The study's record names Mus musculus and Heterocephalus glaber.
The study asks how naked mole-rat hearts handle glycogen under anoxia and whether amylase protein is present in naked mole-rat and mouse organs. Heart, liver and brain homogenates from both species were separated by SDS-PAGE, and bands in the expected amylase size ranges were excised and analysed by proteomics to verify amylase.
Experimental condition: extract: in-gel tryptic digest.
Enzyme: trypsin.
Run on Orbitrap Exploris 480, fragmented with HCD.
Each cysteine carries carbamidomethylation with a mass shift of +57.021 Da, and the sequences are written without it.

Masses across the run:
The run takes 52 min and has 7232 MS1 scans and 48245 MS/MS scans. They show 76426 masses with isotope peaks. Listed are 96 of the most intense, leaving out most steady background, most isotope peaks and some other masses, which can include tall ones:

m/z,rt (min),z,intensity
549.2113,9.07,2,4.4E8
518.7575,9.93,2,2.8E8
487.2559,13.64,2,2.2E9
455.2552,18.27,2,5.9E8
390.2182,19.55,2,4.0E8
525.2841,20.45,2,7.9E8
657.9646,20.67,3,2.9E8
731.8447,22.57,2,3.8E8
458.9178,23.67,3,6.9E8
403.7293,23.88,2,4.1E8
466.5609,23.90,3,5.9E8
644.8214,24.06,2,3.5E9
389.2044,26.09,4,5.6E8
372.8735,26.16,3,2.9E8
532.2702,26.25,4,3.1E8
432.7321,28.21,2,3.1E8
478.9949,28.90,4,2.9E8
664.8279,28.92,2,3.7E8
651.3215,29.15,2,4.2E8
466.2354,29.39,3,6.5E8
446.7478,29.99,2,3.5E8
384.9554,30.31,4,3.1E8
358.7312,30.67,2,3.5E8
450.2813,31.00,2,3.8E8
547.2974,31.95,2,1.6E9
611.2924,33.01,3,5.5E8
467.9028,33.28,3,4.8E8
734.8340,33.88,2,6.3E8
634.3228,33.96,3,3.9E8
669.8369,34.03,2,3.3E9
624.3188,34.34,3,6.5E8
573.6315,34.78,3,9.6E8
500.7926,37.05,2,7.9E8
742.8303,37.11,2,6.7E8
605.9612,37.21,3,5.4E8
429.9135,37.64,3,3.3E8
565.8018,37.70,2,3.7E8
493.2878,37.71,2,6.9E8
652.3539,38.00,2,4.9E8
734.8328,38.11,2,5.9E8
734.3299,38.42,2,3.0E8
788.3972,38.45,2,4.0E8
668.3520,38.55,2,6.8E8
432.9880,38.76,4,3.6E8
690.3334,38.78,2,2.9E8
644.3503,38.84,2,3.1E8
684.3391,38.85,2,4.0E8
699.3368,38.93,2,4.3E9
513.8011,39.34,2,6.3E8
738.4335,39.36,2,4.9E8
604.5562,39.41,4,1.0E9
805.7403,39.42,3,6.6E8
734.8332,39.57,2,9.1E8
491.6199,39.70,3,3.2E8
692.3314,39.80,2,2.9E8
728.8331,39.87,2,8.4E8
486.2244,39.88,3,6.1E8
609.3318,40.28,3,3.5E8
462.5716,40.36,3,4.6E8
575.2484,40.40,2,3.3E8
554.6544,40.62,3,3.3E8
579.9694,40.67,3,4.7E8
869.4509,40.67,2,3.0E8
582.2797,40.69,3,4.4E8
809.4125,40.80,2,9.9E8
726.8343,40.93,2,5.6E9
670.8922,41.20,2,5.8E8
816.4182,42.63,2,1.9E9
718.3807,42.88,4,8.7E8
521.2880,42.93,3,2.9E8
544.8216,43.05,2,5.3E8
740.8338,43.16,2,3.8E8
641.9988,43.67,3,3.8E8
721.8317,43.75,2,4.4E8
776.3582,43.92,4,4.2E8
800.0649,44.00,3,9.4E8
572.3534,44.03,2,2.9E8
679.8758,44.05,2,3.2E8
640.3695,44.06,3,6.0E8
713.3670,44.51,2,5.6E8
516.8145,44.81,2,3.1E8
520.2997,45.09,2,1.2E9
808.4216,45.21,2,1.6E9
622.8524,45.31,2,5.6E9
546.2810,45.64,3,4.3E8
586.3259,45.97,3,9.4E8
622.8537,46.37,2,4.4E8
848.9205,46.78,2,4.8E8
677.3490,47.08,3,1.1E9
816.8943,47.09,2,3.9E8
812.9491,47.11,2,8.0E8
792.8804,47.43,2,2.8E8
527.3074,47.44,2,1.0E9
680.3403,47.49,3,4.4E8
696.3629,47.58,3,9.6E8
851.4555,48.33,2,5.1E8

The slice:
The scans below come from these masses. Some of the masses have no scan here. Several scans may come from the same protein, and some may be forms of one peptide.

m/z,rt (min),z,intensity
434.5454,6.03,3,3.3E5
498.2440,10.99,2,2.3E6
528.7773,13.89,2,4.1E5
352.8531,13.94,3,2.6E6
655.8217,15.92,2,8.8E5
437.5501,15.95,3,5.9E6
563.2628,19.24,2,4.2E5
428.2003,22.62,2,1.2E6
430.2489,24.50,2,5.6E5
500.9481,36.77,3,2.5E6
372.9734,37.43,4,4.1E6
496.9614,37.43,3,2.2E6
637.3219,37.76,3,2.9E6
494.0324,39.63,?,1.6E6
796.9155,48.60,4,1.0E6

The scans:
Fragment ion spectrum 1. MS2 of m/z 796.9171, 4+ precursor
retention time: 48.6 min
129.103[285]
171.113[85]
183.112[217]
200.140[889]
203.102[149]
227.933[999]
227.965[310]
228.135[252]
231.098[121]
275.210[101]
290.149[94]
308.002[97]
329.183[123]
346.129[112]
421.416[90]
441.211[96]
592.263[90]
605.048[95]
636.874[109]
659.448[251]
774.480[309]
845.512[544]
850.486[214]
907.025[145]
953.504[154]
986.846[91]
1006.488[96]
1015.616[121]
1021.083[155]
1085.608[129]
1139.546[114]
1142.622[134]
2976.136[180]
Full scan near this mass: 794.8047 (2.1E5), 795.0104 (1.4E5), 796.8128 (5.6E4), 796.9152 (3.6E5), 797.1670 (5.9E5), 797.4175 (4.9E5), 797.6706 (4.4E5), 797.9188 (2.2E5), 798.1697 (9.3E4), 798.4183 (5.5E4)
Explained peaks: 129.103 [y1-H2O] | 171.113 [int GL] | 200.140 [a2] | 203.102 [int TE-CO] | 228.135 [b2] | 231.098 [int TE] | 275.210 [y2] | 329.183 [b3] | 659.448 [y6] | 774.480 [y7] | 845.512 [y8] | 850.486 [y16(2+)] | 907.025 [y17(2+)] | 1015.616 [y10] | 1021.083 [y19(2+)]
Peptide call: NLTEDNSQNQDLIAKLEDQGLADASLLKK
Assignment confidence: high, 90%
From: Ataxin-10 (ATXN10, A0A0N8EV08, Heterocephalus glaber)

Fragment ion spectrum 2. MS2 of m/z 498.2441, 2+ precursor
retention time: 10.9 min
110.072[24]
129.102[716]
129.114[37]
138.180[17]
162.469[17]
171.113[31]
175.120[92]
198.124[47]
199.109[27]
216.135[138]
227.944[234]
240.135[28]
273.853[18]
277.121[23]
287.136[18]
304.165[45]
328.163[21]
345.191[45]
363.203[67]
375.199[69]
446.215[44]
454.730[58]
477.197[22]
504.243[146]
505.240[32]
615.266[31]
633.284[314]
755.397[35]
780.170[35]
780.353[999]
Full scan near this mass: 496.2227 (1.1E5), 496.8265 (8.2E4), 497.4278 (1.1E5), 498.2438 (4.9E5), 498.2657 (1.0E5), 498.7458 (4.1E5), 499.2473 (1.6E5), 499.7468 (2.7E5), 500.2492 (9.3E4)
Explained peaks: 129.114 [imm(R)] | 175.120 [y1] | 198.124 [b2-H2O] | 199.109 [b2-NH3] | 216.135 [b2] | 277.121 [int FE] | 287.136 [y2-NH3] | 304.165 [y2] | 345.191 [b3-H2O] | 363.203 [b3] | 375.199 [y3] | 446.215 [y7-NH3(2+)] | 454.730 [y7(2+)] | 477.197 [int FEEA] | 504.243 [y4] | 615.266 [y5-H2O] | 633.284 [y5] | 780.353 [y6]
Peptide call: SKFEEAER
Assignment confidence: very high, 99%
From: Glucosidase 2 subunit beta (Prkcsh, A0AAX6Q576, Heterocephalus glaber)

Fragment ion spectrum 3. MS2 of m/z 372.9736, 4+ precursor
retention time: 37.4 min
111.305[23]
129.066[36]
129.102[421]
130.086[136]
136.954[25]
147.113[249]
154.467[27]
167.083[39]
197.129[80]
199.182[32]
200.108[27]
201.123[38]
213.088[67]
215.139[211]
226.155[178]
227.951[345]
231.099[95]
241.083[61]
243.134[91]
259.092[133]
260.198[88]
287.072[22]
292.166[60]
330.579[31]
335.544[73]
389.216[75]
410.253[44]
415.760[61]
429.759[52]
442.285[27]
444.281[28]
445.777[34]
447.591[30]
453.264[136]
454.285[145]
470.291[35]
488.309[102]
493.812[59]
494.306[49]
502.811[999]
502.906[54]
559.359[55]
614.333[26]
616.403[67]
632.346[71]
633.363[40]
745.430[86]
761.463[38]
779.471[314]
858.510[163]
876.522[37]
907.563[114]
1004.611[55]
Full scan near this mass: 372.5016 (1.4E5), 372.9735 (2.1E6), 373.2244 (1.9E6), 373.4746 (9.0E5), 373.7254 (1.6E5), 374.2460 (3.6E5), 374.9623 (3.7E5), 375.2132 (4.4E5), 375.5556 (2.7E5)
Explained peaks: 129.102 [y1-H2O] | 130.086 [y1-NH3] | 147.113 [y1] | 215.139 [a2] | 226.155 [int PK] | 231.099 [int EE-CO] | 241.083 [int EE-H2O] | 243.134 [b2] | 259.092 [int EE] | 260.198 [y2] | 292.166 [int KY] | 335.544 [y8(3+)] | 389.216 [int PKY] | 445.777 [y7-NH3(2+)] | 454.285 [y7(2+)] | 488.309 [y4] | 502.811 [y8(2+)] | 559.359 [y9(2+)] | 616.403 [y5] | 632.346 [int PKYKD] | 745.430 [int PKYKDL] | 761.463 [y6-H2O] | 779.471 [y6] | 907.563 [y7] | 1004.611 [y8]
Peptide call: LEEIPKYKDLLK
Assignment confidence: very high, 99%
From: 26S proteasome non-ATPase regulatory subunit 12 (Psmd12, Q9D8W5, Mus musculus)

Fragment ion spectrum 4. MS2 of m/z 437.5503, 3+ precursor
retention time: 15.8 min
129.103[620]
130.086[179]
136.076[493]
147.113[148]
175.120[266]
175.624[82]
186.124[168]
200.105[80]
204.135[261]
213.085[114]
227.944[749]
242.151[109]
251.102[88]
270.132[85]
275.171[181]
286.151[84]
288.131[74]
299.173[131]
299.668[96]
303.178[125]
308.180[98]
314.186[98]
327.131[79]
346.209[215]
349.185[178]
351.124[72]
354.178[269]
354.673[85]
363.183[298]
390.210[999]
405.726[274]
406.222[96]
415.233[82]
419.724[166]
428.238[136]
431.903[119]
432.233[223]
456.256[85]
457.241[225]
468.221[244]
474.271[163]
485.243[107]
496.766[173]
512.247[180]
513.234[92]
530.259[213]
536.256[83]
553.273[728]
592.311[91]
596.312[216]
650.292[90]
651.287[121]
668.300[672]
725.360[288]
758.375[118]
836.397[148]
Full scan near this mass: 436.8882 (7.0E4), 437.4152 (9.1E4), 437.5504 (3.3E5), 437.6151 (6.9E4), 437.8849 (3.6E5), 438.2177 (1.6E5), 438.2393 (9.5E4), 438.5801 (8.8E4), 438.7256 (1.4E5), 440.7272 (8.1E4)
Explained peaks: 136.076 [imm(Y)] | 175.120 [y1] | 186.124 [b2] | 286.151 [y2-NH3] | 303.178 [y2] | 314.186 [b3] | 390.210 [y3] | 512.247 [b5-H2O] | 513.234 [b5-NH3] | 530.259 [b5] | 536.256 [y4-NH3] | 553.273 [y4] | 650.292 [y5-H2O] | 668.300 [y5] | 758.375 [b7]
Peptide call: GKQESLDYSQR
Assignment confidence: very high, 99%
From: Cysteine sulfinic acid decarboxylase isoform X1 (Csad, A0AAX6SEP3, Heterocephalus glaber)

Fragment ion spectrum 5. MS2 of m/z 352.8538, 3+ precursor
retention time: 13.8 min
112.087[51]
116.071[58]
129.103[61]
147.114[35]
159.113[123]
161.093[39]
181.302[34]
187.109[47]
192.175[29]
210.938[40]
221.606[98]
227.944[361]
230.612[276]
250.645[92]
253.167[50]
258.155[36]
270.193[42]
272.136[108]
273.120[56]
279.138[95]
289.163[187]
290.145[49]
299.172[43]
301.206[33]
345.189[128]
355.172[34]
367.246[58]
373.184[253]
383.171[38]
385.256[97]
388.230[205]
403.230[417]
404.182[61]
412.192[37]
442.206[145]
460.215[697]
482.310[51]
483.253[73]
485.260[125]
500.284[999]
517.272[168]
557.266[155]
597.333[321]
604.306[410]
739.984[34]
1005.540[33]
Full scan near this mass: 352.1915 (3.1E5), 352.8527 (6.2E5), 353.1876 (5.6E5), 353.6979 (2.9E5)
Explained peaks: 112.087 [imm(R-NH3)] | 161.093 [a2] | 221.606 [b4-H2O(2+)] | 230.612 [b4(2+)] | 250.645 [y4(2+)] | 258.155 [int TR] | 270.193 [int LR] | 272.136 [y2-H2O] | 273.120 [y2-NH3] | 279.138 [b5(2+)] | 290.145 [y2] | 299.172 [y5(2+)] | 345.189 [b3] | 355.172 [int TRD-H2O] | 367.246 [int PLR] | 373.184 [int TRD] | 403.230 [y3] | 442.206 [b4-H2O] | 460.215 [b4] | 483.253 [y4-NH3] | 485.260 [y8(2+)] | 500.284 [y4] | 557.266 [b5] | 597.333 [y5]
Peptide call: STRDPPLRD
Assignment confidence: very high, 99%
From: Ataxin-10 (ATXN10, A0A0N8EV08, Heterocephalus glaber)

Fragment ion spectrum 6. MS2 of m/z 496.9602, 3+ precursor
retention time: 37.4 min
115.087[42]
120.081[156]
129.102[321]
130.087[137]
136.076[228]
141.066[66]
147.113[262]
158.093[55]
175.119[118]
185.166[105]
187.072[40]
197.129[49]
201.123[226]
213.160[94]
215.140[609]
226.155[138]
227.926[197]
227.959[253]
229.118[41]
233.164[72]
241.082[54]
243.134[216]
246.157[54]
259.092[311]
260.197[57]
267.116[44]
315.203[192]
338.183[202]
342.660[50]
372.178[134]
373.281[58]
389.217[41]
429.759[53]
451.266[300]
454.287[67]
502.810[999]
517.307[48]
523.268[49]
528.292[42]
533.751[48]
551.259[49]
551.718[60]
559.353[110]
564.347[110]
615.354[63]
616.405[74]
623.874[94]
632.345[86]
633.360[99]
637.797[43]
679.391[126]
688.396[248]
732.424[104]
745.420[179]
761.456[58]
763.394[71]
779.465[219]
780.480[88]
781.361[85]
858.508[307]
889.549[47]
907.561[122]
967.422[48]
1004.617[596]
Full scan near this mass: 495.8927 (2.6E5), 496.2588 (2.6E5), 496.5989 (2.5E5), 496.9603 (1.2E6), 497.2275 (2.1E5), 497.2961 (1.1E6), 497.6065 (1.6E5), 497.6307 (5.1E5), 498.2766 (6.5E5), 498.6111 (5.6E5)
Same neutral mass as scan 3, in a different charge state and at about the same time. Shared peaks include scan 3's y2, y5, y6, y7, y7(2+), y8, y8(2+) and y9(2+).
Explained peaks: 129.102 [y1-H2O] | 130.087 [y1-NH3] | 136.076 [imm(Y)] | 147.113 [y1] | 201.123 [int DL-CO] | 215.140 [a2] | 226.155 [int PK] | 229.118 [int DL] | 241.082 [int EE-H2O] | 243.134 [b2] | 259.092 [int EE] | 260.197 [y2] | 372.178 [b3] | 373.281 [y3] | 389.217 [int PKY] | 454.287 [y7(2+)] | 502.810 [y8(2+)] | 559.353 [y9(2+)] | 616.405 [y5] | 623.874 [y10(2+)] | 632.345 [int PKYKD] | 679.391 [y11-H2O(2+)] | 688.396 [y11(2+)] | 745.420 [int PKYKDL] | 761.456 [y6-H2O] | 779.465 [y6] | 889.549 [y7-H2O] | 907.561 [y7] | 1004.617 [y8]
Peptide call: LEEIPKYKDLLK
Assignment confidence: very high, 99%
From: 26S proteasome non-ATPase regulatory subunit 12 (Psmd12, Q9D8W5, Mus musculus)

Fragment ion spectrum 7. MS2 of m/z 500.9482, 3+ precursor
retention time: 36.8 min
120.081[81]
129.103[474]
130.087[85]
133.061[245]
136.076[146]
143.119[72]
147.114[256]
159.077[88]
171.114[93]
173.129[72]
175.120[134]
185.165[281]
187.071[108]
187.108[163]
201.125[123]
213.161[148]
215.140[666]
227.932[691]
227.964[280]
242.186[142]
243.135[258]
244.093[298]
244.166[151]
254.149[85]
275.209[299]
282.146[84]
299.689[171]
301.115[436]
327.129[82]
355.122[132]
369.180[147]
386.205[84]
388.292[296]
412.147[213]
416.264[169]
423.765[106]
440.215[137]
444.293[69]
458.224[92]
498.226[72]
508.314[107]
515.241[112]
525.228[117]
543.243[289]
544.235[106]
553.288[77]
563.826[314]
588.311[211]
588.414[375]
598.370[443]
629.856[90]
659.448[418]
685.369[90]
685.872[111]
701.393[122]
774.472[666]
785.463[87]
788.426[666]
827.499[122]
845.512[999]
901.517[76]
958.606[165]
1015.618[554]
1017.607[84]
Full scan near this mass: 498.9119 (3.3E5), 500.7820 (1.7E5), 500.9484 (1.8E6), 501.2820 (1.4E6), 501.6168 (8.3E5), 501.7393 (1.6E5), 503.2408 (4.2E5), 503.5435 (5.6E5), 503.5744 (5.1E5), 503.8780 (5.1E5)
Compared with scan 1, the neutral mass is about 1683.82 Da lighter. Recurring here: that scan's y2, y6, y7, y8 and y10.
Explained peaks: 129.103 [y1-H2O] | 130.087 [y1-NH3] | 143.119 [int GL-CO] | 147.114 [y1] | 159.077 [int AS] | 171.114 [int GL] | 173.129 [int SL-CO] | 187.071 [int AD] | 201.125 [int SL] | 215.140 [a2] | 242.186 [int LK] | 243.135 [b2] | 244.093 [int DQ] | 275.209 [y2] | 301.115 [int DQG] | 388.292 [y3] | 508.314 [y10(2+)] | 525.228 [b5-H2O] | 543.243 [b5] | 563.826 [y11-NH3(2+)] | 588.414 [y5] | 629.856 [y12(2+)] | 659.448 [y6] | 685.369 [y13-H2O(2+)] | 685.872 [y13-H2O(2+) 13C] | 774.472 [y7] | 827.499 [y8-H2O] | 845.512 [y8] | 958.606 [y9] | 1015.618 [y10]
Peptide call: LEDQGLADASLLKK
Assignment confidence: very high, 99%
From: Ataxin-10 (ATXN10, A0A0N8EV08, Heterocephalus glaber)
Another precursor seems to contribute: VLSIGDGIAR (2+, m/z 500.79): 175.120 [y1] | 213.161 [b2] | 416.264 [y4] | 588.311 [y6] | 701.393 [y7] | 788.426 [y8] | 901.517 [y9]

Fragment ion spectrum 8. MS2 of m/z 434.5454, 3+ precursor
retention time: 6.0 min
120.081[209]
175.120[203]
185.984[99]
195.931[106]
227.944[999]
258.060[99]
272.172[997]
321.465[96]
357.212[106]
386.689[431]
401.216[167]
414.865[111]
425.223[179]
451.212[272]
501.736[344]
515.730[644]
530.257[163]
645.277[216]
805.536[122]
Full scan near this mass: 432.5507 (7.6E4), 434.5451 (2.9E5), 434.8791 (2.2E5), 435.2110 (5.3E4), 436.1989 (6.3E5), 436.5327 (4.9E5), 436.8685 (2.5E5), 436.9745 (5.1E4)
Explained peaks: 175.120 [y1] | 272.172 [y2] | 386.689 [b6(2+)] | 401.216 [y3] | 425.223 [b3-NH3] | 451.212 [b7(2+)] | 515.730 [b8(2+)] | 530.257 [y4] | 645.277 [y5]
Peptide call: RRESQDEEPR
Assignment confidence: high, 95%
From: Epidermal growth factor receptor kinase substrate 8-like protein 2 (EPS8L2, A0A0P6JD45, Heterocephalus glaber)

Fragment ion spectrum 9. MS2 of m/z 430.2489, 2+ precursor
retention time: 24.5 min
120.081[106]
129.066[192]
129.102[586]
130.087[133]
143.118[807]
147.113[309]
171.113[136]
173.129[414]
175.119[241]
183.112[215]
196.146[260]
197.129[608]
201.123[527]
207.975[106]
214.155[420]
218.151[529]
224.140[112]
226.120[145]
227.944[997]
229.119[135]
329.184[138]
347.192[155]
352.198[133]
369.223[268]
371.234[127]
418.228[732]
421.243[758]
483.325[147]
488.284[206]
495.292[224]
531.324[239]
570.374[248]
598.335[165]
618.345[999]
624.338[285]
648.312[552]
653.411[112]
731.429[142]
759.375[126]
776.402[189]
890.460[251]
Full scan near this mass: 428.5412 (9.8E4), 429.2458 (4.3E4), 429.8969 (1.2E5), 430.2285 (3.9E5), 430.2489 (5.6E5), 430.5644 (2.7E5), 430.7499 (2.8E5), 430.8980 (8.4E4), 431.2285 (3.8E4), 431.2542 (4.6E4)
Explained peaks: 129.102 [y1-H2O] | 130.087 [y1-NH3] | 147.113 [y1] | 201.123 [y2-NH3] | 214.155 [a2] | 218.151 [y2] | 224.140 [b2-H2O] | 329.184 [b3] | 347.192 [y3] | 418.228 [y4] | 421.243 [p-H2O(2+)] | 495.292 [b5-H2O] | 531.324 [y5] | 618.345 [y6] | 624.338 [b6-H2O] | 731.429 [y7]
Peptide call: QISLAEAK
Assignment confidence: very high, 99%
From: Cysteine sulfinic acid decarboxylase isoform X1 (Csad, A0AAX6SEP3, Heterocephalus glaber)

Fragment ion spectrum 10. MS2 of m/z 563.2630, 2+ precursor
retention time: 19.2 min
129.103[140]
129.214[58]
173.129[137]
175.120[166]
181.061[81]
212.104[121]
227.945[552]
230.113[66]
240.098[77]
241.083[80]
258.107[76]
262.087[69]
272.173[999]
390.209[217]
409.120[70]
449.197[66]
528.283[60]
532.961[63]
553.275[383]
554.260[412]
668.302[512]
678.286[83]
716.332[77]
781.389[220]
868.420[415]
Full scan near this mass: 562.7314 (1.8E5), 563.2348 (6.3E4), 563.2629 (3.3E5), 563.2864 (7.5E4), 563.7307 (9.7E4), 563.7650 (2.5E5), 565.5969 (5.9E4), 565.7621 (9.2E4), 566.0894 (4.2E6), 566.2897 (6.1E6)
Compared with scan 4, the neutral mass is about 185.12 Da lighter. Shared peaks include that scan's y1, y3, y4 and y5.
Explained peaks: 175.120 [y1] | 230.113 [a2] | 240.098 [b2-H2O] | 241.083 [b2-NH3] | 258.107 [b2] | 390.209 [y3] | 553.275 [y4] | 554.260 [p-H2O(2+)] | 668.302 [y5] | 781.389 [y6] | 868.420 [y7]
Peptide call: QESLDYSQR
Assignment confidence: very high, 99%
From: Cysteine sulfinic acid decarboxylase isoform X1 (Csad, A0AAX6SEP3, Heterocephalus glaber)

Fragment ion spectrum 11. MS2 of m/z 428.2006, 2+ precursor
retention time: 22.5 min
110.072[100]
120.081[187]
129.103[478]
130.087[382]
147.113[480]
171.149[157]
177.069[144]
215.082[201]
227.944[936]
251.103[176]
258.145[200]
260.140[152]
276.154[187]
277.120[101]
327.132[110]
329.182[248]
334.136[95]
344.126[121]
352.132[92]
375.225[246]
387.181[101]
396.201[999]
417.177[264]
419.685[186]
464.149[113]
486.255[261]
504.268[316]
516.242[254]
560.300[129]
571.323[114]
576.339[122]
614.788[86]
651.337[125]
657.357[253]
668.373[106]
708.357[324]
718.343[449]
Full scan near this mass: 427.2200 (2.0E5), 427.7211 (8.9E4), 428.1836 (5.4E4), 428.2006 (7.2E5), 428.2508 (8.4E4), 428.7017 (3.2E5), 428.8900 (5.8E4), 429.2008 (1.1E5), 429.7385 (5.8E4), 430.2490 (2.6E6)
Explained peaks: 120.081 [imm(F)] | 129.103 [y1-H2O] | 130.087 [y1-NH3] | 147.113 [y1] | 177.069 [a2] | 258.145 [y2-H2O] | 276.154 [y2] | 352.132 [b3] | 375.225 [y3] | 396.201 [p-CH4SO(2+)] | 417.177 [b4-CH4SO] | 419.685 [p-NH3(2+)] | 486.255 [y4-H2O] | 504.268 [y4] | 516.242 [b5-CH4SO] | 651.337 [y5] | 708.357 [y6]
Peptide call: M[Oxidation]GFEVEK
Assignment confidence: very high, 99%
From: Ataxin-10 (ATXN10, A0A0N8EV08, Heterocephalus glaber)

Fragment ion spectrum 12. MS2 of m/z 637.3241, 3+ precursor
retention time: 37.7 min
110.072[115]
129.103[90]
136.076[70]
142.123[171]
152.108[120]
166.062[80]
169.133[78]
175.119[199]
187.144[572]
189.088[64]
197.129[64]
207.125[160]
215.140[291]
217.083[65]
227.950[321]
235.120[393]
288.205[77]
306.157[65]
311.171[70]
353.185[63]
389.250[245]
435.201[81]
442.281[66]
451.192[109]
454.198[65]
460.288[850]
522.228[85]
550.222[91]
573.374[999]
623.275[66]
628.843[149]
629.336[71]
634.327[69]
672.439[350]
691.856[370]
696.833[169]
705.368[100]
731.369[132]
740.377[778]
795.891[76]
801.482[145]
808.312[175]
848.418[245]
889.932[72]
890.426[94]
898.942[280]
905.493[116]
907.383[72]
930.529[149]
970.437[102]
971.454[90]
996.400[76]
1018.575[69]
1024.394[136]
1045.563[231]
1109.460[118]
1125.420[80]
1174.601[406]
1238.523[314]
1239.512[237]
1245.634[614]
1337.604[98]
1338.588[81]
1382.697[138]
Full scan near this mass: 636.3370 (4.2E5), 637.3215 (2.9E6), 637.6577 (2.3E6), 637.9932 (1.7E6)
Explained peaks: 110.072 [imm(H)] | 175.119 [y1] | 187.144 [a2] | 189.088 [int TS] | 197.129 [b2-H2O] | 207.125 [int PH-CO] | 215.140 [b2] | 217.083 [int SE] | 235.120 [int PH] | 288.205 [y2] | 306.157 [int PHA] | 389.250 [y3] | 435.201 [int EPHA] | 442.281 [y4-H2O] | 451.192 [int SEPH] | 460.288 [y4] | 573.374 [y5] | 672.439 [y6] | 691.856 [y12(2+)] | 731.369 [y13-H2O(2+)] | 740.377 [y13(2+)] | 795.891 [y14-H2O(2+)] | 801.482 [y7] | 848.418 [y15(2+)] | 889.932 [y16-H2O(2+)] | 890.426 [y16-NH3(2+)] | 898.942 [y16(2+)] | 930.529 [y8] | 1045.563 [y9] | 1174.601 [y10] | 1238.523 [b11] | 1245.634 [y11] | 1337.604 [b12] | 1382.697 [y12]
Peptide call: LTSEPHAEDEEVLATIR
Assignment confidence: very high, 99%
From: Ataxin-10 (ATXN10, A0A0N8EV08, Heterocephalus glaber)

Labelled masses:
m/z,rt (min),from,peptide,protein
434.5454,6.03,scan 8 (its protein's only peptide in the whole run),RRESQDEEPR,EPS8L2 (rests on one peptide)
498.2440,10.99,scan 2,SKFEEAER,Prkcsh
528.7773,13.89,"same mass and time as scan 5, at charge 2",STRDPPLRD,ATXN10
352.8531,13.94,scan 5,STRDPPLRD,ATXN10
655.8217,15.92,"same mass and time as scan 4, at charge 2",GKQESLDYSQR,Csad
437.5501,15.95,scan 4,GKQESLDYSQR,Csad
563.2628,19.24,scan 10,QESLDYSQR,Csad
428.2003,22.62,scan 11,M[Oxidation]GFEVEK,ATXN10
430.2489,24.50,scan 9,QISLAEAK,Csad
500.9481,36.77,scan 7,LEDQGLADASLLKK,ATXN10
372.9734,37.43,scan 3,LEEIPKYKDLLK,Psmd12
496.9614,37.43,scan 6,LEEIPKYKDLLK,Psmd12
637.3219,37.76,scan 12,LTSEPHAEDEEVLATIR,ATXN10
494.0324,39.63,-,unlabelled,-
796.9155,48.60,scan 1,NLTEDNSQNQDLIAKLEDQGLADASLLKK,ATXN10

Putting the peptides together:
- Scans 1, 5, 7, 11 and 12: 5 peptides of Ataxin-10 (ATXN10, A0A0N8EV08, Heterocephalus glaber). These scans cover residues 289-305, 424-459 and 468-476 of its 476 residues.
- Scans 4, 9 and 10: 3 peptides of Cysteine sulfinic acid decarboxylase isoform X1 (Csad, A0AAX6SEP3, Heterocephalus glaber). These scans cover residues 293-300 and 489-499 of its 559 residues.